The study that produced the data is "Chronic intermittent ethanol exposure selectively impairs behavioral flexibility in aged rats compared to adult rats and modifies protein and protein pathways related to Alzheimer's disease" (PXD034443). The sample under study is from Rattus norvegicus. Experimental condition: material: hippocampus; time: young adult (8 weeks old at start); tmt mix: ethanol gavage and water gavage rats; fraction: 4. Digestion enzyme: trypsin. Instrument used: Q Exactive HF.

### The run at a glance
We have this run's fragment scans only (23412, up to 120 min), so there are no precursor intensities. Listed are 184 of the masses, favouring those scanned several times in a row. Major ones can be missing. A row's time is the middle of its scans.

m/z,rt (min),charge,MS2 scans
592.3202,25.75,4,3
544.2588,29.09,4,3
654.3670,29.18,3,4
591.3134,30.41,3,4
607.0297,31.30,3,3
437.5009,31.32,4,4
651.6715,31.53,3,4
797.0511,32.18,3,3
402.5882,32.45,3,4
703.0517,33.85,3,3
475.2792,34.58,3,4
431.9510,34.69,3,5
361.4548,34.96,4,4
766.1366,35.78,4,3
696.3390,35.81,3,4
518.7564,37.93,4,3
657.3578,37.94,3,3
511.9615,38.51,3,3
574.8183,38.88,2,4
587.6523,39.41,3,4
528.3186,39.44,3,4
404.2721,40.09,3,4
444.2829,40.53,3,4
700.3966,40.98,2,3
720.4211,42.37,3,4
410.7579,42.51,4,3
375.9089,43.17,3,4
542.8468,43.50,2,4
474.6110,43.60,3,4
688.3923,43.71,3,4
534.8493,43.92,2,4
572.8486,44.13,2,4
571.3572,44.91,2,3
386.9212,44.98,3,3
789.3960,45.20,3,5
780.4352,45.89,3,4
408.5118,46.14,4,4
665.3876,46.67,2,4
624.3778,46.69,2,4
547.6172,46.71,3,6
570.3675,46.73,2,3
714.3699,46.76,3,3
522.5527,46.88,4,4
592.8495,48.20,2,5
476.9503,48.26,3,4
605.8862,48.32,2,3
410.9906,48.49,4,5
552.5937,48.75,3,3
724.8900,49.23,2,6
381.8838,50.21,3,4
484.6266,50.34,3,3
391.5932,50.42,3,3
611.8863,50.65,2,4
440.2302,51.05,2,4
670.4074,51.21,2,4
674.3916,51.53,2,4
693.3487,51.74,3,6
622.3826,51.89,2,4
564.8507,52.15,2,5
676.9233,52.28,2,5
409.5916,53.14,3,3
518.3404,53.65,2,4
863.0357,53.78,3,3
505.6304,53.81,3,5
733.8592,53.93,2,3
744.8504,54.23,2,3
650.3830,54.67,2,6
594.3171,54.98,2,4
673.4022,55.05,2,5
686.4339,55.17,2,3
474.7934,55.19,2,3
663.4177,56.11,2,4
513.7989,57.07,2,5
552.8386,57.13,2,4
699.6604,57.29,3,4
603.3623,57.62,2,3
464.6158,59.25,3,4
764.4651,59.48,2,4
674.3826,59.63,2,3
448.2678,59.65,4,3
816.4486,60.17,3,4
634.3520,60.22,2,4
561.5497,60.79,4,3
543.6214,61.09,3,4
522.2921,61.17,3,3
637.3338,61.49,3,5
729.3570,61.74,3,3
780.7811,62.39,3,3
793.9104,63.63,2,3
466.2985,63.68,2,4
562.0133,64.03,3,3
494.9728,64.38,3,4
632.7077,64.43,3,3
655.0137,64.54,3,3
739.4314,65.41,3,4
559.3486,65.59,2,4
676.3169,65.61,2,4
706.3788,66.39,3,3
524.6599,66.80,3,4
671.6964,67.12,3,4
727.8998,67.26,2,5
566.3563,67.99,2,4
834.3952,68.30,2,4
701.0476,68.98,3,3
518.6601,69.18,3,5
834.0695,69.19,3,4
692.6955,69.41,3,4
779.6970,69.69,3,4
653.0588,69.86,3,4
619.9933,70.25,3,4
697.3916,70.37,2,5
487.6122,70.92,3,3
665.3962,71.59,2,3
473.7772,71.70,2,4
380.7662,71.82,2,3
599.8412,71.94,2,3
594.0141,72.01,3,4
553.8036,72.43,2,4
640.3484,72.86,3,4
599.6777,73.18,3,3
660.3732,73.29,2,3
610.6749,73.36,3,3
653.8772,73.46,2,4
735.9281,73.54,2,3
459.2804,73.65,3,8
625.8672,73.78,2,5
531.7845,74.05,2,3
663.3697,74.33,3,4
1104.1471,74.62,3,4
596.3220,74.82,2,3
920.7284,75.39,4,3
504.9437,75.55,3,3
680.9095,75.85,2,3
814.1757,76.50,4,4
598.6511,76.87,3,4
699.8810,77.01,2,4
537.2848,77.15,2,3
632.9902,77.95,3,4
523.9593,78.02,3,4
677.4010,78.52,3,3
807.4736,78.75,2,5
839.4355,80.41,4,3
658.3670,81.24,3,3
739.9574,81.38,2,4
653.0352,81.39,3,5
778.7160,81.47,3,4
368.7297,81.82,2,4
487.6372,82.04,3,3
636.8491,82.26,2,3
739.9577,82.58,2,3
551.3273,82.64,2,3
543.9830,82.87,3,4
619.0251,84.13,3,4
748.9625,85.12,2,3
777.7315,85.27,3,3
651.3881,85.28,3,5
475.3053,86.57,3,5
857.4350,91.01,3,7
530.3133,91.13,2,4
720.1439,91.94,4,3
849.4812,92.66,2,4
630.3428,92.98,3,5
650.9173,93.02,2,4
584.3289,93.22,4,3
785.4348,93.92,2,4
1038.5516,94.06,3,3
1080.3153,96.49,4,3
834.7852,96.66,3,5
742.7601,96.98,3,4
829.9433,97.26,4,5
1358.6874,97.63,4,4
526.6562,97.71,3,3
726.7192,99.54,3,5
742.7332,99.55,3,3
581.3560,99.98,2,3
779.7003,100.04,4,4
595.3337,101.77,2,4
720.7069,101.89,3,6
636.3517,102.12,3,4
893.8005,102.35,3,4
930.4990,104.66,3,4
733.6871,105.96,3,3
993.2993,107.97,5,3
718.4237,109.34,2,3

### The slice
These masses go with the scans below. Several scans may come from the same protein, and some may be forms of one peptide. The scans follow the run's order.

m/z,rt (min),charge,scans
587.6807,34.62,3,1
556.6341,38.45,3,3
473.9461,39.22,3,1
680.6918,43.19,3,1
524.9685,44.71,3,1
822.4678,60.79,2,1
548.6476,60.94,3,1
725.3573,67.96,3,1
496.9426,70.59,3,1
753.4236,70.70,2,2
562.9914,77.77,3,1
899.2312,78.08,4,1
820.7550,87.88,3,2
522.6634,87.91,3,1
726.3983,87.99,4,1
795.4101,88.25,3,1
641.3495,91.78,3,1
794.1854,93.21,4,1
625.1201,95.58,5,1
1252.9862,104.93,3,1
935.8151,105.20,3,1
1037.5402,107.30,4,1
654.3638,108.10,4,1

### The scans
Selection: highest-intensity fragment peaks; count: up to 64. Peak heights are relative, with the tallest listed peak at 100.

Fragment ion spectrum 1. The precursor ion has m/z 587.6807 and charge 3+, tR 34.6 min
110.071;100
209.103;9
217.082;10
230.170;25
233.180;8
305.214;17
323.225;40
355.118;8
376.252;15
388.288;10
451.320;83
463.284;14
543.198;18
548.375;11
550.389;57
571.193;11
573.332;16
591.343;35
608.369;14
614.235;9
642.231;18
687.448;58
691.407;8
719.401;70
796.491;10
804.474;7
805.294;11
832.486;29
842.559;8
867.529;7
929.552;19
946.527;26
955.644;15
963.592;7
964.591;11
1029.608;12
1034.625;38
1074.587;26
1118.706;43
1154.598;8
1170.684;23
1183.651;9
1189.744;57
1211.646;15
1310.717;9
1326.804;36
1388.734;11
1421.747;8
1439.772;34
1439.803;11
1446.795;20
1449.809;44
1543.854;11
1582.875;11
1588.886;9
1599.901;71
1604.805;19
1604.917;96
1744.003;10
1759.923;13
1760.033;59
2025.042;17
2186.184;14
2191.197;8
Fragment assignments: 451.320 y1+ +K(+304.21) | 550.389 y2+ +V | 687.448 y3+ +H | 929.552 y5+ +NQ | 1170.684 y7+ +QI | 376.252 b1+ +(+304.21)-A | 463.284 b2+ +S | 591.343 b3+ +Q | 719.401 b4+ +Q | 832.486 b5+ +I | 946.527 b6+ +N | 1074.587 b7+ +Q | 1211.646 b8+ +H | 1310.717 b9+ +V | 573.332 b3-H2O+ | 691.407 a4+ | 1183.651 a8+ | 110.071 Imm-H | 305.214 intact tag
Sequence: (+304.21)-ASQQINQHVK(+304.21) (confidence 0.99)
Protein: Corticosteroid-binding globulin (Serpina6, P31211)

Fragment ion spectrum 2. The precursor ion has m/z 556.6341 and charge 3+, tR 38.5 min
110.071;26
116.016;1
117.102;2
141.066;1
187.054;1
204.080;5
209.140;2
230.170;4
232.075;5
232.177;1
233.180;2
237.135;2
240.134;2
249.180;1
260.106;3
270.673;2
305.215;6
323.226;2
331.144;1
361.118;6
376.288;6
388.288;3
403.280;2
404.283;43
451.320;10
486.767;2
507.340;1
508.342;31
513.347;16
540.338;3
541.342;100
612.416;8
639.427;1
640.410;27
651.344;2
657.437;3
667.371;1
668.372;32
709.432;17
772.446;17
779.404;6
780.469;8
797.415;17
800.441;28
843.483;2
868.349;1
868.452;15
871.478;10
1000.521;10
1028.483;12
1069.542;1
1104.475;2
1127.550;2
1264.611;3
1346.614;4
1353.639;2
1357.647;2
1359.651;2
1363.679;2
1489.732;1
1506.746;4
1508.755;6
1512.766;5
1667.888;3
Fragment assignments: 451.320 y1+ +K(+304.21) | 508.342 y2+ +G | 668.372 y3+ +C(+57.02) | 797.415 y4+ +E | 868.452 y5+ +A | 1028.483 y6+ +C(+57.02) | 1127.550 y7+ +V | 1264.611 y8+ +H | 404.283 b1+ +(+304.21)-V | 541.342 b2+ +H | 640.410 b3+ +V | 800.441 b4+ +C(+57.02) | 871.478 b5+ +A | 1000.521 b6+ +E | 651.344 y3-NH3+ | 779.404 y4-H2O+ | 376.288 a1+ | 513.347 a2+ | 612.416 a3+ | 772.446 a4+ | 843.483 a5+ | 1667.888 p+ | 204.080 int. C(+57.02)A-CO | 209.140 int. HV-CO | 232.075 int. C(+57.02)A | 237.135 int. HV | 260.106 int. VC(+57.02) | 331.144 int. VC(+57.02)A | 361.118 int. C(+57.02)AE | 110.071 Imm-H | 305.215 intact tag
Sequence: (+304.21)-VHVC(+57.02)AEC(+57.02)GK(+304.21) (confidence 0.99)
Protein: Transcription factor YY2 (Yy2, P0C6P6)

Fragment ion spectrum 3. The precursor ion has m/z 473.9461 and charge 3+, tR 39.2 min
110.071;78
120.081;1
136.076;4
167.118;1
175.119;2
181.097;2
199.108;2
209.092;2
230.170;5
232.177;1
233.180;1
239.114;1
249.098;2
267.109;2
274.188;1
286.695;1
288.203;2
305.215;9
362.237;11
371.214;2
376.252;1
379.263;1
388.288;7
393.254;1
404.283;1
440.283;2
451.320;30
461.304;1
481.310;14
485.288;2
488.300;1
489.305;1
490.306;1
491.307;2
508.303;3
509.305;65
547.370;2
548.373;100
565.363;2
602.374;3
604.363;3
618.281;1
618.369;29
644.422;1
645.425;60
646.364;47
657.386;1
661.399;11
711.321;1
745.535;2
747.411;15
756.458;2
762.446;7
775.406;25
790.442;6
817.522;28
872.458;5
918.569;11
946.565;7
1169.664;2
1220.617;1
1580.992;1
Fragment assignments: 451.320 y1+ +K(+304.21) | 548.373 y2+ +P | 645.425 y3+ +P | 362.237 b1+ +(+304.21)-G | 509.305 b2+ +F | 646.364 b3+ +H | 775.406 b4+ +E | 872.458 b5+ +P | 756.458 y4-H2O+ | 481.310 a2+ | 618.369 a3+ | 747.411 a4+ | 239.114 int. HE-CO | 249.098 int. HE-H2O | 267.109 int. HE | 110.071 Imm-H | 120.081 Imm-F | 305.215 intact tag
Sequence: (+304.21)-GFHEPPK(+304.21) (confidence 0.99)
Protein: Ubiquitin carboxyl-terminal hydrolase 25 (Usp25, A0A8I5ZPF8)

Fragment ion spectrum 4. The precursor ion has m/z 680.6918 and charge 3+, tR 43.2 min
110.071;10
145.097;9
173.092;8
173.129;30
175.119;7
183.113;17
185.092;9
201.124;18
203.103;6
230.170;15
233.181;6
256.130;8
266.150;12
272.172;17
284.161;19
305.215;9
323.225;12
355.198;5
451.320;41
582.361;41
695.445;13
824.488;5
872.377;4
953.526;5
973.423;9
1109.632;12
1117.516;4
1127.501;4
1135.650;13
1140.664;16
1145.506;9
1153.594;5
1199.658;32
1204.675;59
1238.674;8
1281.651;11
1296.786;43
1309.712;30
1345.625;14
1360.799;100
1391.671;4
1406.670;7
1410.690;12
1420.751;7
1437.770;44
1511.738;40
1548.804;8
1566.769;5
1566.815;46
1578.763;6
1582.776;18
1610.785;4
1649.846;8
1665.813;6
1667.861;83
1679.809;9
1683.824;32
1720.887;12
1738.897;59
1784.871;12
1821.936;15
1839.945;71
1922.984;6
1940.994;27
Fragment assignments: 451.320 y1+ +K(+304.21) | 582.361 y2+ +M | 695.445 y3+ +I | 824.488 y4+ +E | 953.526 y5+ +E | 1109.632 y6+ +R | 1238.674 y7+ +E | 1309.712 y8+ +A | 1437.770 y9+ +Q | 1566.815 y10+ +E | 1667.861 y11+ +T | 1738.897 y12+ +A | 1839.945 y13+ +T | 1940.994 y14+ +T | 201.124 b2+ +VT | 1345.625 b12+ | 1420.751 y9-NH3+ | 1548.804 y10-H2O+ | 1649.846 y11-H2O+ | 1720.887 y12-H2O+ | 1821.936 y13-H2O+ | 1922.984 y14-H2O+ | 183.113 b2-H2O+ | 284.161 b3-H2O+ | 355.198 b4-H2O+ | 173.129 a2+ | 145.097 int. TA-CO | 173.092 int. TA | 185.092 int. TT-H2O | 203.103 int. TT | 305.215 intact tag
Sequence: VTTATEQAEREEIMK(+304.21) (confidence 0.99)
Protein: Protein numb homolog (Numb, Q2LC84)

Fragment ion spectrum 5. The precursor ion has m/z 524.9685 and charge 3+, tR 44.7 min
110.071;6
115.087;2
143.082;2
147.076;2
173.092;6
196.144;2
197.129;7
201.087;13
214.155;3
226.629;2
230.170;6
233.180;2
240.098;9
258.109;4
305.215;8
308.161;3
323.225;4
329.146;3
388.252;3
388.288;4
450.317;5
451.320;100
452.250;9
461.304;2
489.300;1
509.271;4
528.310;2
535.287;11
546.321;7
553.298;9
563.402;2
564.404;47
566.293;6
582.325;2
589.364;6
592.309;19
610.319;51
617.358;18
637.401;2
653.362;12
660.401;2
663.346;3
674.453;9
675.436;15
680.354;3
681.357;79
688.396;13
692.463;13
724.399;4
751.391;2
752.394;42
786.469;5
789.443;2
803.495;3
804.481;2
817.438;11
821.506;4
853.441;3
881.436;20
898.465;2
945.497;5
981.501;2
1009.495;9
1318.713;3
Fragment assignments: 451.320 y1+ +K(+304.21) | 564.404 y2+ +I | 692.463 y3+ +Q | 821.506 y4+ +E | 752.394 b5+ | 881.436 b6+ +E | 1009.495 b7+ +Q | 674.453 y3-H2O+ | 675.436 y3-NH3+ | 803.495 y4-H2O+ | 804.481 y4-NH3+ | 724.399 a5+ | 853.441 a6+ | 981.501 a7+ | 305.215 intact tag
Sequence: (+304.21)-GAMSTEQIK(+304.21) (confidence 0.95)
Protein: Alanine--tRNA ligase, cytoplasmic (Aars1, P50475)

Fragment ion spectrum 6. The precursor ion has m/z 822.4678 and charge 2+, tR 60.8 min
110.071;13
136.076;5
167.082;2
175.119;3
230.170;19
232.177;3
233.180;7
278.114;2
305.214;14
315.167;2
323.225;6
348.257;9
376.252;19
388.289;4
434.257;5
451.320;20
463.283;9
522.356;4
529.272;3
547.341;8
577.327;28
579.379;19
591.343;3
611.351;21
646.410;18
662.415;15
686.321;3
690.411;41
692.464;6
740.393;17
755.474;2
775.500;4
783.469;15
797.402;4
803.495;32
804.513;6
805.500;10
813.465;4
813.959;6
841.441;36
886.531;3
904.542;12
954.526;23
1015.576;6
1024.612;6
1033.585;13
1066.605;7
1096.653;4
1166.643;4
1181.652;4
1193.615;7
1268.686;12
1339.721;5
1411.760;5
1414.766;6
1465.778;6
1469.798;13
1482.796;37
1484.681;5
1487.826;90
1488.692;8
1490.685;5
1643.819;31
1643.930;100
Fragment assignments: 451.320 y1+ +K(+304.21) | 611.351 y2+ +C(+57.02) | 740.393 y3+ +E | 841.441 y4+ +T | 954.526 y5+ +I | 1181.652 y7+ +NI | 1268.686 y8+ +S | 376.252 b1+ +(+304.21)-A | 463.283 b2+ +S | 577.327 b3+ +N | 690.411 b4+ +I | 803.495 b5+ +I | 904.542 b6+ +T | 1033.585 b7+ +E | 1193.615 b8+ +C(+57.02) | 886.531 b6-H2O+ | 1015.576 b7-H2O+ | 348.257 a1+ | 662.415 a4+ | 775.500 a5+ | 813.465 p-H2O++ | 813.959 p-NH3++ | 1643.930 p+ | 315.167 int. SNI | 305.214 intact tag
Sequence: (+304.21)-ASNIITEC(+57.02)K(+304.21) (confidence 0.99)
Protein: Serine/threonine-protein kinase MRCK alpha (Cdc42bpa, O54874)

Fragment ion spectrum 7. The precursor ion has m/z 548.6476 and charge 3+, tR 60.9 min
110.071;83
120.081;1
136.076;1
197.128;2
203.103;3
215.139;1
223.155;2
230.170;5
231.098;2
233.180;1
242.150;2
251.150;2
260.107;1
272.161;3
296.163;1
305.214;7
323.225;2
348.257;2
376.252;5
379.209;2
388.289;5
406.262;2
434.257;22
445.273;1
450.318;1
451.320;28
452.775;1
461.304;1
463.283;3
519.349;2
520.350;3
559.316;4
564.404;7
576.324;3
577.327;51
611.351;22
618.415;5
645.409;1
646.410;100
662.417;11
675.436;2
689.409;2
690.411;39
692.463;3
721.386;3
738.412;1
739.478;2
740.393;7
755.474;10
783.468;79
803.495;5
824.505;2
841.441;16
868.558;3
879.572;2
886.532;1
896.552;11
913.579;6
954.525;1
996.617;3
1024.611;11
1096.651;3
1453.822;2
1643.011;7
Same neutral mass as scan 6, in a different charge state and at about the same time. The peaks in common include that scan's b3+, b4+, b5+, y1+, y2+, y3+, y4+ and y5+.
Fragment assignments: 451.320 y1+ +K(+304.21) | 611.351 y2+ +C(+57.02) | 740.393 y3+ +E | 841.441 y4+ +T | 954.525 y5+ +I | 376.252 b1+ +(+304.21)-A | 463.283 b2+ +S | 577.327 b3+ +N | 690.411 b4+ +I | 803.495 b5+ +I | 445.273 b2-H2O+ | 559.316 b3-H2O+ | 886.532 b6-H2O+ | 348.257 a1+ | 662.417 a4+ | 305.214 intact tag
Sequence: (+304.21)-ASNIITEC(+57.02)K(+304.21) (confidence 0.99)
Protein: Serine/threonine-protein kinase MRCK alpha (Cdc42bpa, O54874)

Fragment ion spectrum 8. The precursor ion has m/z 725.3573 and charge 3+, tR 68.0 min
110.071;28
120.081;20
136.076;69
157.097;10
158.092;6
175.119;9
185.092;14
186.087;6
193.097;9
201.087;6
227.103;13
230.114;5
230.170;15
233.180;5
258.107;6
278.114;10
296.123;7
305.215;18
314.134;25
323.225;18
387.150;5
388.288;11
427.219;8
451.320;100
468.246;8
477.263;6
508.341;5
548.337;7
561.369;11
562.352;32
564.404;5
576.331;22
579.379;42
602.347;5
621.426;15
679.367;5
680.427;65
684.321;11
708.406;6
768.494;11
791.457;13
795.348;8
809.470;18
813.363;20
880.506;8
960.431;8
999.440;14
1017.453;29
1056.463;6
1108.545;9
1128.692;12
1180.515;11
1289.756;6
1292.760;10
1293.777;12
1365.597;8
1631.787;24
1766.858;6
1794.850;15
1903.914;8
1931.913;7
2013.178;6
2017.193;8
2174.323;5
Fragment assignments: no assignments
Sequence: unknown

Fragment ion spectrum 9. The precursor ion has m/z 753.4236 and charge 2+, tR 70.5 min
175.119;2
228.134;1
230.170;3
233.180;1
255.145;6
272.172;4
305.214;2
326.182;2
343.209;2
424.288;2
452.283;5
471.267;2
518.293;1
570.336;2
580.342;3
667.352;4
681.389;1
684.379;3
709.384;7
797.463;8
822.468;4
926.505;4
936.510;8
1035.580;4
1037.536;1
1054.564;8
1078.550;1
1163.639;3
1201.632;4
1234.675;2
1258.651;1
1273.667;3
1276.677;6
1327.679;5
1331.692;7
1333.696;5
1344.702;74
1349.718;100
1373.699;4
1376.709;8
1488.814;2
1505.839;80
Fragment assignments: 175.119 y1+ +R | 272.172 y2+ +P | 343.209 y3+ +A | 471.267 y4+ +Q | 570.336 y5+ +V | 684.379 y6+ +N | 797.463 y7+ +L | 926.505 y8+ +E | 1054.564 y9+ +Q | 452.283 b1+ +(+304.21)-F | 580.342 b2+ +Q | 709.384 b3+ +E | 822.468 b4+ +L | 936.510 b5+ +N | 1035.580 b6+ +V | 1163.639 b7+ +Q | 1234.675 b8+ +A | 255.145 y2-NH3+ | 326.182 y3-NH3+ | 667.352 y6-NH3+ | 1037.536 y9-NH3+ | 424.288 a1+ | 681.389 a3+ | 1505.839 p+ | 305.214 intact tag
Sequence: (+304.21)-FQELNVQAPR (confidence 0.99)
Protein: Leucine-rich glioma-inactivated protein 1 (Lgi1, Q8K4Y5)

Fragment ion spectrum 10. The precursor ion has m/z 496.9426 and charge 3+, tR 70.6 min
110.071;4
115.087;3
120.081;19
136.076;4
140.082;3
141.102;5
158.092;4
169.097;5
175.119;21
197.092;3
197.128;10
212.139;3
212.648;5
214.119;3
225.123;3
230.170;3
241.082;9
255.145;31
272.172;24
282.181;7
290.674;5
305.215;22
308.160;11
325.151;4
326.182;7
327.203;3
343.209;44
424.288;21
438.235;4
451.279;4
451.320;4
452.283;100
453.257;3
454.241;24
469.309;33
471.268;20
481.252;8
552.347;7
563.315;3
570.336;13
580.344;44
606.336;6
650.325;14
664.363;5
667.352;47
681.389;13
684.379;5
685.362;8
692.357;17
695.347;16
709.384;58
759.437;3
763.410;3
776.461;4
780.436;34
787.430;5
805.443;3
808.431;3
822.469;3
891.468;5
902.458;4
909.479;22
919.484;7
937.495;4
Fragment assignments: no assignments
Sequence: not identified

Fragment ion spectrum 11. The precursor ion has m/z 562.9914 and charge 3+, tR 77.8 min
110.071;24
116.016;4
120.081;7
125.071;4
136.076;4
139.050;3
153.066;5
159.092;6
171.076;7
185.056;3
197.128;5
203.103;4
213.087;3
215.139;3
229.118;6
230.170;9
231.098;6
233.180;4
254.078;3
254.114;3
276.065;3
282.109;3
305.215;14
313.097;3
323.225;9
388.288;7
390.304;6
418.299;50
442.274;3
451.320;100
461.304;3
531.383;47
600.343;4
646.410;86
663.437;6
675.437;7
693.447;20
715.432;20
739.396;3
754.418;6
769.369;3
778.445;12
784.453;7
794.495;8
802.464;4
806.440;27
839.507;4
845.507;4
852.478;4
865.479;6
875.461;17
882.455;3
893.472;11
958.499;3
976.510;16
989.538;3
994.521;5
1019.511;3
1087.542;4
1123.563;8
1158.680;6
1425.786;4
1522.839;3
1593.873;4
Fragment assignments: 451.320 y1+ +K(+304.21) | 693.447 y3+ +EI | 794.495 y4+ +T | 418.299 b1+ +(+304.21)-L | 531.383 b2+ +L | 646.410 b3+ +D | 806.440 b4+ +C(+57.02) | 893.472 b5+ +S | 994.521 b6+ +T | 1123.563 b7+ +E | 675.437 y3-H2O+ | 875.461 b5-H2O+ | 976.510 b6-H2O+ | 390.304 a1+ | 778.445 a4+ | 865.479 a5+ | 203.103 int. TE-CO | 213.087 int. TE-H2O | 229.118 int. LD | 231.098 int. TE | 276.065 int. DC(+57.02) | 305.215 intact tag
Sequence: (+304.21)-LLDC(+57.02)STEIK(+304.21) (confidence 0.99)
Protein: Ubiquitin carboxyl-terminal hydrolase 25 (Usp25, A0A8I5ZPF8)

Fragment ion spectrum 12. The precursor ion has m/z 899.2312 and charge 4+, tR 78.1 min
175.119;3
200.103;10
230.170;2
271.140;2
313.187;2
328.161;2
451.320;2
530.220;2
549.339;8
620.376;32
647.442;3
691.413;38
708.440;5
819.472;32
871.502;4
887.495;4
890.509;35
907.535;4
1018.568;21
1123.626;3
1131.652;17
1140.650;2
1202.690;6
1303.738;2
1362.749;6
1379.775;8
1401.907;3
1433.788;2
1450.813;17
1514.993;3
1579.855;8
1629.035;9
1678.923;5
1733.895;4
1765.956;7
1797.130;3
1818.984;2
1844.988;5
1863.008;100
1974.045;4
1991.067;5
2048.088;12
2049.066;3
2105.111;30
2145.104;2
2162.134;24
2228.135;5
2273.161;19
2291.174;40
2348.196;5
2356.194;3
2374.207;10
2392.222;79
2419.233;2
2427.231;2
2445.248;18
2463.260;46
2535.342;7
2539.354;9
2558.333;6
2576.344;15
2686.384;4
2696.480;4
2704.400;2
Fragment assignments: 175.119 y1+ +R | 887.495 y8+ | 1140.650 y10+ +PR | 1379.775 y13+ +PAA | 1450.813 y14+ +A | 1579.855 y15+ +E | 1678.923 y16+ +V | 1765.956 y17+ +S | 1863.008 y18+ +P | 1991.067 y19+ +Q | 2048.088 y20+ +G | 2105.111 y21+ +G | 2162.134 y22+ +G | 2291.174 y23+ +Q(+0.98) | 2392.222 y24+ +T | 2463.260 y25+ +A | 2576.344 y26+ +L | 2704.400 y27+ +Q | 549.339 b2+ +(+304.21)-ML | 620.376 b3+ +A | 691.413 b4+ +A | 819.472 b5+ +Q | 890.509 b6+ +A | 1018.568 b7+ +Q | 1131.652 b8+ +L | 1202.690 b9+ +A | 1303.738 b10+ +T | 1123.626 y10-NH3+ | 1362.749 y13-NH3+ | 1433.788 y14-NH3+ | 1844.988 y18-H2O+ | 1974.045 y19-NH3+ | 2145.104 y22-NH3+ | 2273.161 y23-H2O+ | 2374.207 y24-H2O+ | 2445.248 y25-H2O+ | 2558.333 y26-H2O+ | 2686.384 y27-H2O+ | 200.103 int. AQ | 271.140 int. AAQ | 313.187 int. AQL | 328.161 int. QAQ
Sequence: (+304.21)-MLAAQAQLATQ(+0.98)GGGQPSVEAPAAPRPTATQLTR (confidence 0.65) / (+304.21)-MLAAQAQLATQGGGQPSVEAPAAPRPTATQLTR at M+1 (confidence 0.25) / (+304.21)-MLAAQAQLATQGGGQ(+0.98)PSVEAPAAPRPTATQLTR (confidence 0.05)
Protein: Mitochondrial glutamate carrier 1 (Slc25a22, A0A0G2K5L2)

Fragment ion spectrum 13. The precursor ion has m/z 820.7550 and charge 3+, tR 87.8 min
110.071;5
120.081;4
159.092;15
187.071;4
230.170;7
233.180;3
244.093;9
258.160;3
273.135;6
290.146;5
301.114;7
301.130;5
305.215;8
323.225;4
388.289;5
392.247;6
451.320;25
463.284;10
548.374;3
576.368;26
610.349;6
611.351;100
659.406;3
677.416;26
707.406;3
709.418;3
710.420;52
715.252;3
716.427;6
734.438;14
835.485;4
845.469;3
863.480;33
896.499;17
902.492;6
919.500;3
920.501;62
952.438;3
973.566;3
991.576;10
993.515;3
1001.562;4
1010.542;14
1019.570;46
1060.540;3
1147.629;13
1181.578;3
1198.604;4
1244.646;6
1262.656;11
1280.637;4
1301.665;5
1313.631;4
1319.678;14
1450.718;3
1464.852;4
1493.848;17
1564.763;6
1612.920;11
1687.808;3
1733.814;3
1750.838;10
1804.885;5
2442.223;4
Fragment assignments: 451.320 y1+ +K(+304.21) | 611.351 y2+ +C(+57.02) | 710.420 y3+ +V | 896.499 y4+ +W | 1010.542 y5+ +N | 1198.604 y7+ +GM | 1313.631 y8+ +D | 392.247 b1+ +(+304.21)-S | 463.284 b2+ +A | 576.368 b3+ +L | 677.416 b4+ +T | 734.438 b5+ +G | 863.480 b6+ +E | 920.501 b7+ +G | 1019.570 b8+ +V | 1147.629 b9+ +Q | 1262.656 b10+ +D | 1319.678 b11+ +G | 1450.718 b12+ +M | 1564.763 b13+ +N | 1750.838 b14+ +W | 993.515 y5-NH3+ | 1181.578 y7-NH3+ | 659.406 b4-H2O+ | 716.427 b5-H2O+ | 845.469 b6-H2O+ | 902.492 b7-H2O+ | 1001.562 b8-H2O+ | 1244.646 b10-H2O+ | 1301.665 b11-H2O+ | 1733.814 b14-NH3+ | 548.374 a3+ | 835.485 a6+ | 991.576 a8+ | 187.071 int. GE | 244.093 int. QD | 273.135 int. NW-CO | 301.114 int. QDG | 301.130 int. NW | 159.092 Imm-W | 305.215 intact tag
Sequence: (+304.21)-SALTGEGVQDGMNWVC(+57.02)K(+304.21) (confidence 0.99)
Protein: ADP-ribosylation factor-like protein 3 (Arl3, P37996)

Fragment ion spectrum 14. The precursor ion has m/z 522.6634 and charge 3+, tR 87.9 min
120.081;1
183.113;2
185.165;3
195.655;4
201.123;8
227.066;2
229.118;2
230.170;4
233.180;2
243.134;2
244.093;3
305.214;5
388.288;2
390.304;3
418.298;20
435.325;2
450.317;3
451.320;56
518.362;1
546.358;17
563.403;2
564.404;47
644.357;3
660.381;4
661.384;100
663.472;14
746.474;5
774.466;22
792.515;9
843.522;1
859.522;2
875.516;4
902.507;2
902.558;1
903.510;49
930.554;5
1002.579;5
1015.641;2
Fragment assignments: 451.320 y1+ +K(+304.21) | 564.404 y2+ +L | 663.472 y3+ +V | 792.515 y4+ +E | 418.298 b1+ +(+304.21)-I | 546.358 b2+ +Q | 661.384 b3+ +D | 774.466 b4+ +I | 903.510 b5+ +E | 1002.579 b6+ +V | 644.357 b3-NH3+ | 390.304 a1+ | 518.362 a2+ | 746.474 a4+ | 875.516 a5+ | 201.123 int. DI-CO | 229.118 int. DI | 243.134 int. IE | 244.093 int. QD | 305.214 intact tag
Sequence: (+304.21)-IQDIEVLK(+304.21) (confidence 0.99)
Protein: Leucine-rich glioma-inactivated protein 1 (Lgi1, Q8K4Y5)

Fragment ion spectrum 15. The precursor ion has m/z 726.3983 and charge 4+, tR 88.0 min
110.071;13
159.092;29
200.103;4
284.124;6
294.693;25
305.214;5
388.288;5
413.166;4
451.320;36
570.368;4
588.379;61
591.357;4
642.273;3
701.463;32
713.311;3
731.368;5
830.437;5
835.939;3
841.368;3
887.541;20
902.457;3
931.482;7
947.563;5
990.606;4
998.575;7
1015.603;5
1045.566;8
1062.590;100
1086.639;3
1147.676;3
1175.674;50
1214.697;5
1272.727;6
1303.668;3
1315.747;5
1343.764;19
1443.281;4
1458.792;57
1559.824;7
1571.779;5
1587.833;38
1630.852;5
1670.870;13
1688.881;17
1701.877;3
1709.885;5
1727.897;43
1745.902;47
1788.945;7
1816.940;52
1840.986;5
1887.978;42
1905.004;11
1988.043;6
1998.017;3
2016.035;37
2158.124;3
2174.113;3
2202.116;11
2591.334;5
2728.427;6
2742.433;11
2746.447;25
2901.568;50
Fragment assignments: 451.320 y1+ +K(+304.21) | 588.379 y2+ +H | 294.693 y2++ | 701.463 y3+ +L | 887.541 y4+ +W | 1015.603 y5+ +Q | 1086.639 y6+ +A | 1214.697 y8+ +GA | 1315.747 y9+ +T | 1559.824 y11+ +DE | 1630.852 y12+ +A | 1727.897 y13+ +P | 1840.986 y14+ +I | 947.563 b5+ | 1062.590 b6+ +D | 1175.674 b7+ +I | 1272.727 b8+ +P | 1343.764 b9+ +A | 1458.792 b10+ +D | 1587.833 b11+ +E | 1688.881 b12+ +T | 1745.902 b13+ +G | 1816.940 b14+ +A | 1887.978 b15+ +A | 2016.035 b16+ +Q | 2202.116 b17+ +W | 570.368 y2-H2O+ | 998.575 y5-NH3+ | 1709.885 y13-H2O+ | 591.357 b2-NH3+ | 1045.566 b6-NH3+ | 1670.870 b12-H2O+ | 835.939 b12-H2O++ | 1998.017 b16-H2O+ | 1147.676 a7+ | 1788.945 a14+ | 1988.043 a16+ | 2174.113 a17+ | 200.103 int. AQ | 284.124 int. PAD | 413.166 int. PADE | 110.071 Imm-H | 159.092 Imm-W | 305.214 intact tag
Sequence: (+304.21)-RFPLEDIPADETGAAQWLHK(+304.21) (confidence 0.99)
Protein: 1-acylglycerol-3-phosphate O-acyltransferase 3 (Predicted), isoform CRA_b (Agpat3, A6JK33)

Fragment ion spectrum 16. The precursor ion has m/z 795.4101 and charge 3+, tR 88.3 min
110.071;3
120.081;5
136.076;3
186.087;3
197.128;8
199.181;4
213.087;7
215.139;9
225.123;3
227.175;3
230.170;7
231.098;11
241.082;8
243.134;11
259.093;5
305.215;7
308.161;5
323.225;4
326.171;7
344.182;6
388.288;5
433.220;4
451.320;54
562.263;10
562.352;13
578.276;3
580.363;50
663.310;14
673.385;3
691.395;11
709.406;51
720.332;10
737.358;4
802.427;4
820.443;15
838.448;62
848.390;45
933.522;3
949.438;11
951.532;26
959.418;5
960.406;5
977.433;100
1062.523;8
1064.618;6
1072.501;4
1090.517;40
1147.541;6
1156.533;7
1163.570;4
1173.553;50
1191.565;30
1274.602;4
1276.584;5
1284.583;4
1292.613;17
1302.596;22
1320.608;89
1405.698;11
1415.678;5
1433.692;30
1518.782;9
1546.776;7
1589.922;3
Fragment assignments: 451.320 y1+ +K(+304.21) | 580.363 y2+ +E | 709.406 y3+ +E | 838.448 y4+ +E | 951.532 y5+ +L | 1064.618 y6+ +L | 433.220 b3+ +RFE | 562.263 b4+ +E | 663.310 b5+ +T | 720.332 b6+ +G | 848.390 b7+ +Q | 977.433 b8+ +E | 1090.517 b9+ +L | 1191.565 b10+ +T | 1320.608 b11+ +E | 1433.692 b12+ +L | 1546.776 b13+ +L | 562.352 y2-H2O+ | 691.395 y3-H2O+ | 820.443 y4-H2O+ | 933.522 y5-H2O+ | 959.418 b8-H2O+ | 960.406 b8-NH3+ | 1072.501 b9-H2O+ | 1173.553 b10-H2O+ | 1302.596 b11-H2O+ | 1415.678 b12-H2O+ | 949.438 a8+ | 1062.523 a9+ | 1163.570 a10+ | 1292.613 a11+ | 1405.698 a12+ | 1518.782 a13+ | 186.087 int. GQ | 197.128 int. LT-H2O | 199.181 int. LL-CO | 213.087 int. ET-H2O | 215.139 int. LT | 225.123 int. EL-H2O | 227.175 int. LL | 231.098 int. ET | 241.082 int. EE-H2O | 243.134 int. EL | 259.093 int. EE | 326.171 int. ELT-H2O | 344.182 int. ELT | 120.081 Imm-F | 305.215 intact tag
Sequence: RFEETGQELTELLEEEK(+304.21) (confidence 0.99)
Protein: ADP-ribosylation factor-like protein 3 (Arl3, P37996)

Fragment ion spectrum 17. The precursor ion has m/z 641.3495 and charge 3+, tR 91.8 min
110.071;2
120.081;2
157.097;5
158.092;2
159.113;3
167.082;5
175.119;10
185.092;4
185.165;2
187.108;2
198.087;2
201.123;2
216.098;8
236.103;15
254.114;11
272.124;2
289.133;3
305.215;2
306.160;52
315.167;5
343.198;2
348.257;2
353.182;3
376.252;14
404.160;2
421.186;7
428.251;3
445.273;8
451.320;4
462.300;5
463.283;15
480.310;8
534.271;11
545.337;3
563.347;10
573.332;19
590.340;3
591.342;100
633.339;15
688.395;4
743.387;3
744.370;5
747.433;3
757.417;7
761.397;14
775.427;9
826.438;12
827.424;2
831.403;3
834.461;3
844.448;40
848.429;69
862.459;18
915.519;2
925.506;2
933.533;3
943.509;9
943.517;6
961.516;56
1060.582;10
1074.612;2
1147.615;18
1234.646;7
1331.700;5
Fragment assignments: 175.119 y1+ +R | 306.160 y2+ +M | 421.186 y3+ +D | 534.271 y4+ +I | 633.339 y5+ +V | 761.397 y6+ +Q | 848.429 y7+ +S | 1060.582 y9+ +VI | 1147.615 y10+ +S | 1234.646 y11+ +S | 1331.700 y12+ +P | 376.252 b1+ +(+304.21)-A | 463.283 b2+ +S | 591.342 b3+ +Q | 688.395 b4+ +P | 775.427 b5+ +S | 862.459 b6+ +S | 1074.612 b8+ +VI | 158.092 y1-NH3+ | 289.133 y2-NH3+ | 404.160 y3-NH3+ | 743.387 y6-H2O+ | 744.370 y6-NH3+ | 831.403 y7-NH3+ | 943.509 y8-H2O+ | 445.273 b2-H2O+ | 573.332 b3-H2O+ | 757.417 b5-H2O+ | 844.448 b6-H2O+ | 943.517 b7-H2O+ | 348.257 a1+ | 563.347 a3+ | 747.433 a5+ | 834.461 a6+ | 961.516 p++ | 157.097 int. PS-CO | 159.113 int. SV-CO | 167.082 int. PS-H2O | 185.092 int. PS | 187.108 int. SV | 198.087 int. SQ-H2O | 201.123 int. IS | 216.098 int. SQ | 254.114 int. PSS-H2O | 272.124 int. PSS | 315.167 int. SQV | 428.251 int. VISQ | 305.215 intact tag
Sequence: (+304.21)-ASQPSSVISQVIDMR (confidence 0.99)
Protein: Serine/threonine-protein kinase MRCK alpha (Cdc42bpa, O54874)

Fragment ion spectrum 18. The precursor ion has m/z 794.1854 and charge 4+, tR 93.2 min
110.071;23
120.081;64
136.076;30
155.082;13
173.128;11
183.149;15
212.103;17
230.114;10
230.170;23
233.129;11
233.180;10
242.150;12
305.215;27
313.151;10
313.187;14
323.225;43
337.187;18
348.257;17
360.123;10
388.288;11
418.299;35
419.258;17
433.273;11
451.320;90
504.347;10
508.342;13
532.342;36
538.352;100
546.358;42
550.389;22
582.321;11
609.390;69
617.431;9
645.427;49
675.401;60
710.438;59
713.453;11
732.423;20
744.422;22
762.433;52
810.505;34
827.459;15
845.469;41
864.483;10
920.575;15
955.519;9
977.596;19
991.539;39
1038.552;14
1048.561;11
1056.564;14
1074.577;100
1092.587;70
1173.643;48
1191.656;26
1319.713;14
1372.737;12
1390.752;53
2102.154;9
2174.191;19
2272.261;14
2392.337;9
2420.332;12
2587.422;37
Fragment assignments: 451.320 y1+ +K(+304.21) | 538.352 y2+ +S | 609.390 y3+ +A | 710.438 y4+ +T | 920.575 y6+ +PL | 977.596 y7+ +G | 418.299 b1+ +(+304.21)-L | 546.358 b2+ +Q | 675.401 b3+ +E | 762.433 b4+ +S | 991.539 b6+ +TQ | 1092.587 b7+ +T | 1191.656 b8+ +V | 1319.713 b9+ +Q | 1390.752 b10+ +A | 744.422 b4-H2O+ | 845.469 b5-H2O+ | 1074.577 b7-H2O+ | 1173.643 b8-H2O+ | 1372.737 b10-H2O+ | 155.082 int. GP | 212.103 int. TQ-H2O | 230.114 int. TQ | 242.150 int. LQ | 313.187 int. QAL | 136.076 Imm-Y | 305.215 intact tag
Sequence: (+304.21)-LQESTQTVQALQYSTVDGPLTASK(+304.21) (confidence 0.99)
Protein: Serine/threonine-protein kinase MRCK alpha (Cdc42bpa, O54874)

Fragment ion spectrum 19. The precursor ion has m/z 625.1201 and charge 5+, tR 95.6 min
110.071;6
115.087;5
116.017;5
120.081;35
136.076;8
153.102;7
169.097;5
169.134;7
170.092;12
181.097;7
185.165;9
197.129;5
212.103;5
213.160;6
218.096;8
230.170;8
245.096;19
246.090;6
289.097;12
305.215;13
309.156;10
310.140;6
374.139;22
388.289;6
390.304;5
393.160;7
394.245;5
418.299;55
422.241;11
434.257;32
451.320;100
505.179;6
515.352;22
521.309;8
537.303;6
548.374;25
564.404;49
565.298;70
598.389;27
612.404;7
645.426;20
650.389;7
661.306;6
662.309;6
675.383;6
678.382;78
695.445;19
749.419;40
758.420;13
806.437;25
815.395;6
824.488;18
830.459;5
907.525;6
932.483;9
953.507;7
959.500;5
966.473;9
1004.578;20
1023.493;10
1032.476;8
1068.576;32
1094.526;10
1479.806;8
Fragment assignments: 451.320 y1+ +K(+304.21) | 564.404 y2+ +L | 695.445 y3+ +M | 824.488 y4+ +E | 1068.576 y6+ +PM(+15.99) | 434.257 b1+ +(+304.21)-E | 565.298 b2+ +M | 678.382 b3+ +L | 749.419 b4+ +A | 806.437 b5+ +G | 966.473 b6+ +C(+57.02) | 1023.493 b7+ +G | 1094.526 b8+ +A | 907.525 y5-CH4SO+ | 953.507 y5-H2O+ | 1004.578 y6-CH4SO+ | 537.303 a2+ | 650.389 a3+ | 185.165 int. VI-CO | 213.160 int. VI | 245.096 int. PM(+15.99) | 289.097 int. C(+57.02)Q | 374.139 int. PM(+15.99)E | 505.179 int. PM(+15.99)EM | 305.215 intact tag
Sequence: (+304.21)-EMLAGC(+57.02)GAGTC(+57.02)QVIVTTPM(+15.99)EMLK(+304.21) (confidence 0.99)
Protein: Mitochondrial glutamate carrier 1 (Slc25a22, A0A0G2K5L2)

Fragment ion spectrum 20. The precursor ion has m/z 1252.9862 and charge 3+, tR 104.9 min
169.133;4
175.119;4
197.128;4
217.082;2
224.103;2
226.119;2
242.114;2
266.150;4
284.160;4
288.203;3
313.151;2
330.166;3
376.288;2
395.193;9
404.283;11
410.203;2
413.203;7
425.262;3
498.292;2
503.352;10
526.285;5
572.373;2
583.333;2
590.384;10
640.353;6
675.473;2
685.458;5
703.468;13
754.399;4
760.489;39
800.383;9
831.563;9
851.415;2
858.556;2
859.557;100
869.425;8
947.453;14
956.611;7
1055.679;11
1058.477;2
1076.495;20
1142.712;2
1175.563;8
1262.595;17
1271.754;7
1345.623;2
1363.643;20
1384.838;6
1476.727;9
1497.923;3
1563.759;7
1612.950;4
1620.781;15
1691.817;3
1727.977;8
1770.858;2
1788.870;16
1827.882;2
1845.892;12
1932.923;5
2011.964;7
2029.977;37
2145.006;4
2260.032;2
Fragment assignments: 175.119 y1+ +R | 288.203 y2+ +L | 425.262 y3+ +H | 583.333 y5+ +GT | 640.353 y6+ +G | 800.383 y7+ +C(+57.02) | 947.453 y8+ +F | 1076.495 y9+ +E | 1175.563 y10+ +V | 1262.595 y11+ +S | 1363.643 y12+ +T | 1476.727 y13+ +L | 1563.759 y14+ +S | 1620.781 y15+ +G | 1691.817 y16+ +A | 1788.870 y17+ +P | 1845.892 y18+ +G | 1932.923 y19+ +S | 2029.977 y20+ +P | 2145.006 y21+ +D | 2260.032 y22+ +D | 404.283 b1+ +(+304.21)-V | 503.352 b2+ +V | 590.384 b3+ +S | 703.468 b4+ +I | 760.489 b5+ +G | 859.557 b6+ +V | 956.611 b7+ +P | 1055.679 b8+ +V | 1142.712 b9+ +S | 1271.754 b10+ +E | 1384.838 b11+ +L | 1497.923 b12+ +L | 1612.950 b13+ +D | 1727.977 b14+ +D | 1058.477 y9-H2O+ | 1345.623 y12-H2O+ | 1770.858 y17-H2O+ | 1827.882 y18-H2O+ | 2011.964 y20-H2O+ | 572.373 b3-H2O+ | 685.458 b4-H2O+ | 376.288 a1+ | 675.473 a4+ | 831.563 a6+ | 169.133 int. VP-CO | 197.128 int. VP | 217.082 int. SE | 224.103 int. PSG-H2O | 226.119 int. GPA | 242.114 int. PSG | 266.150 int. PVS-H2O | 284.160 int. PVS | 313.151 int. SGPA | 330.166 int. SEL | 410.203 int. PSGPA | 413.203 int. PVSE | 526.285 int. PVSEL
Sequence: (+304.21)-VVSIGVPVSELLDDPSGPAGSLTSVEFC(+57.02)GGTHLR (confidence 0.99)
Protein: Alanine--tRNA ligase, cytoplasmic (Aars1, P50475)

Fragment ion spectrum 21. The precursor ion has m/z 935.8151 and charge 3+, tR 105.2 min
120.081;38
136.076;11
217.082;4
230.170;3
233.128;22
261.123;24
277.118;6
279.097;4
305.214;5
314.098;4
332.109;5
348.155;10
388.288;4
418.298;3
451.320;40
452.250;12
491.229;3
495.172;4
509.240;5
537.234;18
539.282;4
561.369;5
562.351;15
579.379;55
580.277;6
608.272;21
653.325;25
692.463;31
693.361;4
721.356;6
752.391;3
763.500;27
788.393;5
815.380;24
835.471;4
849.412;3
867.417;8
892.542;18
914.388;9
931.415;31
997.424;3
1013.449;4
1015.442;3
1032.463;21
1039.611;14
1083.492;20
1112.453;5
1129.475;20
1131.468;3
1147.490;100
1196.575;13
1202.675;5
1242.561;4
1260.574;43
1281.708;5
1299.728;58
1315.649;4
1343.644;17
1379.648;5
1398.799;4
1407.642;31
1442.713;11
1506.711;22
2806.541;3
Fragment assignments: 451.320 y1+ +K(+304.21) | 579.379 y2+ +Q | 692.463 y3+ +I | 763.500 y4+ +A | 892.542 y5+ +E | 1039.611 y6+ +F | 1202.675 y7+ +Y | 1299.728 y8+ +P | 1398.799 y9+ +V | 452.250 b1+ +(+304.21)-M(+15.99) | 539.282 b2+ +S | 653.325 b3+ +N | 931.415 b5+ +YD | 1032.463 b6+ +T | 1147.490 b7+ +D | 1260.574 b8+ +L | 1407.642 b9+ +F | 1506.711 b10+ +V | 561.369 y2-H2O+ | 562.351 y2-NH3+ | 1281.708 y8-H2O+ | 752.391 b4-CH4SO+ | 867.417 b5-CH4SO+ | 914.388 b5-NH3+ | 1015.442 b6-NH3+ | 1083.492 b7-CH4SO+ | 1129.475 b7-H2O+ | 1196.575 b8-CH4SO+ | 1242.561 b8-H2O+ | 1343.644 b9-CH4SO+ | 1442.713 b10-CH4SO+ | 1379.648 a9+ | 217.082 int. DT | 233.128 int. PY-CO | 261.123 int. PY | 277.118 int. FE | 279.097 int. YD | 314.098 int. DTD-H2O | 332.109 int. DTD | 348.155 int. FEA | 495.172 int. YDTD | 537.234 int. PYFE | 608.272 int. PYFEA | 721.356 int. PYFEAI | 120.081 Imm-F | 136.076 Imm-Y | 305.214 intact tag
Sequence: (+304.21)-M(+15.99)SNYDTDLFVPYFEAIQK(+304.21) (confidence 0.99)
Protein: Alanine--tRNA ligase, cytoplasmic (Aars1, P50475)

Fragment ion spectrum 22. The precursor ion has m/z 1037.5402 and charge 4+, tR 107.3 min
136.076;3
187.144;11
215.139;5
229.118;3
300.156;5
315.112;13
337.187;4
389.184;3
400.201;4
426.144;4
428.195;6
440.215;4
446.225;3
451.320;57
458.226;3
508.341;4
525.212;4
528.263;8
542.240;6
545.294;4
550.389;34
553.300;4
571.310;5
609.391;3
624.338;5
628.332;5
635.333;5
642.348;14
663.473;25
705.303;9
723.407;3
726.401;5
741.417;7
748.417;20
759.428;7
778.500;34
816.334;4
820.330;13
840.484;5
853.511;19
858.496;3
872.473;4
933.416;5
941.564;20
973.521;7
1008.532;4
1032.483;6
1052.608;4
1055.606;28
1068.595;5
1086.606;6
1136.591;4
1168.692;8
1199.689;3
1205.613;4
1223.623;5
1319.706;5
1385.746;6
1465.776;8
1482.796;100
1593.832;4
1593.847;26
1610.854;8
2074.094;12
Fragment assignments: 451.320 y1+ +K(+304.21) | 508.341 y2+ +G | 609.391 y3+ +T | 853.511 y5+ +PF | 1052.608 y7+ +AQ | 635.333 b3+ +(+304.21)-SQD | 748.417 b4+ +L | 1008.532 b6+ +PY | 1136.591 b7+ +Q | 1223.623 b8+ +S | 1205.613 b8-H2O+ | 389.184 int. PYQ | 136.076 Imm-Y
Sequence: (+304.21)-SQDLPYQSLSIDTFSYLNDEYVVIAQPFTGK(+304.21) (confidence 0.90)
Protein: Leucine-rich glioma-inactivated protein 1 (Lgi1, Q8K4Y5)

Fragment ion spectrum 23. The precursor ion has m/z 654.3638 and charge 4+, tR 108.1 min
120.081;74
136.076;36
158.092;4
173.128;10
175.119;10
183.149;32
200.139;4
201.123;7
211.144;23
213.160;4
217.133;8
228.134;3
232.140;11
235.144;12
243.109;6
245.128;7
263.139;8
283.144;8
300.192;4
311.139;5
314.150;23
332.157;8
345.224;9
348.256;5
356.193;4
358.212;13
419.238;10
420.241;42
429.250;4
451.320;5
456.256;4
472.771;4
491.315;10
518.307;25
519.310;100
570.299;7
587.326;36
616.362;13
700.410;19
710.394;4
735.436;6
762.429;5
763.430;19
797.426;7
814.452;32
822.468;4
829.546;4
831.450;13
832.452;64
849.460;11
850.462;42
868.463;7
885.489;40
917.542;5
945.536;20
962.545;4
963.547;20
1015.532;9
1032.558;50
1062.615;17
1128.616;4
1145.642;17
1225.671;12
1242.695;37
Fragment assignments: 175.119 y1+ +R | 232.140 y2+ +G | 345.224 y3+ +L | 587.326 y5+ +NQ | 700.410 y6+ +L | 814.452 y7+ +N | 885.489 y8+ +A | 1032.558 y9+ +F | 1145.642 y10+ +L | 1242.695 y11+ +P | 420.241 b1+ +(+304.21)-D | 519.310 b2+ +V | 616.362 b3+ +P | 763.430 b4+ +F | 850.462 b5+ +S | 963.547 b6+ +I | 1062.615 b7+ +V | 1225.671 b8+ +Y | 158.092 y1-NH3+ | 456.256 y4-NH3+ | 570.299 y5-NH3+ | 797.426 y7-NH3+ | 868.463 y8-NH3+ | 1015.532 y9-NH3+ | 1128.616 y10-NH3+ | 832.452 b5-H2O+ | 945.536 b6-H2O+ | 491.315 a2+ | 735.436 a4+ | 822.468 a5+ | 173.128 int. SI-CO | 183.149 int. PL-CO | 200.139 int. NL-CO | 201.123 int. SI | 211.144 int. PL | 213.160 int. IV | 217.133 int. PF-CO | 228.134 int. NL | 235.144 int. VY-CO | 243.109 int. NQ | 245.128 int. PF | 263.139 int. VY | 283.144 int. YF-CO | 300.192 int. SIV | 311.139 int. YF | 356.193 int. LNQ | 358.212 int. FPL | 429.250 int. PLFA | 120.081 Imm-F | 136.076 Imm-Y
Sequence: (+304.21)-DVPFSIVYFPLFANLNQLGR (confidence 0.99)
Protein: Mitochondrial glutamate carrier 1 (Slc25a22, A0A0G2K5L2)

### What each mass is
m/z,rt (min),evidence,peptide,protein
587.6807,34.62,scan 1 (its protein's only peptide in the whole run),(+304.21)-ASQQINQHVK(+304.21),Serpina6 (rests on one peptide)
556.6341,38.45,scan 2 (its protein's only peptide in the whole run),(+304.21)-VHVC(+57.02)AEC(+57.02)GK(+304.21),Yy2 (rests on one peptide)
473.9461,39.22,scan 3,(+304.21)-GFHEPPK(+304.21),Usp25
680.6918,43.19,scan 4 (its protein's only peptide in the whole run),VTTATEQAEREEIMK(+304.21),Numb (rests on one peptide)
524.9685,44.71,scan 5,(+304.21)-GAMSTEQIK(+304.21),Aars1
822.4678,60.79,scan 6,(+304.21)-ASNIITEC(+57.02)K(+304.21),Cdc42bpa
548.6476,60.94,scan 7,(+304.21)-ASNIITEC(+57.02)K(+304.21),Cdc42bpa
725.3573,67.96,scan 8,not assigned,-
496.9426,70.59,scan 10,not assigned,-
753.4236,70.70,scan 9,(+304.21)-FQELNVQAPR,Lgi1
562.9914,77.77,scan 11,(+304.21)-LLDC(+57.02)STEIK(+304.21),Usp25
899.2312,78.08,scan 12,(+304.21)-MLAAQAQLATQ(+0.98)GGGQPSVEAPAAPRPTATQLTR (modification uncertain),Slc25a22
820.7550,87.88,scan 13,(+304.21)-SALTGEGVQDGMNWVC(+57.02)K(+304.21),Arl3
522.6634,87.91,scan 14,(+304.21)-IQDIEVLK(+304.21),Lgi1
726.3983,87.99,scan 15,(+304.21)-RFPLEDIPADETGAAQWLHK(+304.21),Agpat3
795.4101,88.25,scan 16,RFEETGQELTELLEEEK(+304.21),Arl3
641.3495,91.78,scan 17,(+304.21)-ASQPSSVISQVIDMR,Cdc42bpa
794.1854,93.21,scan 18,(+304.21)-LQESTQTVQALQYSTVDGPLTASK(+304.21),Cdc42bpa
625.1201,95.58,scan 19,(+304.21)-EMLAGC(+57.02)GAGTC(+57.02)QVIVTTPM(+15.99)EMLK(+304.21),Slc25a22
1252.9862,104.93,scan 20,(+304.21)-VVSIGVPVSELLDDPSGPAGSLTSVEFC(+57.02)GGTHLR,Aars1
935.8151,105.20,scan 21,(+304.21)-M(+15.99)SNYDTDLFVPYFEAIQK(+304.21),Aars1
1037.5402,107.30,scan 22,(+304.21)-SQDLPYQSLSIDTFSYLNDEYVVIAQPFTGK(+304.21),Lgi1
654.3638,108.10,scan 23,(+304.21)-DVPFSIVYFPLFANLNQLGR,Slc25a22

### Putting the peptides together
- Scans 3 and 11: 2 peptides of Ubiquitin carboxyl-terminal hydrolase 25 (Usp25, A0A8I5ZPF8). These scans cover residues 1082-1097 of its 1125 residues.
- Scans 5, 20 and 21: 3 peptides of Alanine--tRNA ligase, cytoplasmic (Aars1, P50475). These scans cover residues 255-272, 642-650 and 696-729 of its 968 residues.
- Scans 6, 7, 17 and 18: 3 peptides of Serine/threonine-protein kinase MRCK alpha (Cdc42bpa, O54874). These scans cover residues 462-485, 905-913 and 1123-1137 of its 1732 residues.
- Scans 9, 14 and 22: 3 peptides of Leucine-rich glioma-inactivated protein 1 (Lgi1, Q8K4Y5). These scans cover residues 229-259, 321-328 and 514-523 of its 557 residues.
- Scans 12, 19 and 23: 3 peptides of Mitochondrial glutamate carrier 1 (Slc25a22, A0A0G2K5L2). These scans cover residues 106-128, 143-175 and 197-216 of its 323 residues.
- Scans 13 and 16: 2 peptides of ADP-ribosylation factor-like protein 3 (Arl3, P37996). These scans cover residues 99-115 and 159-175 of its 182 residues.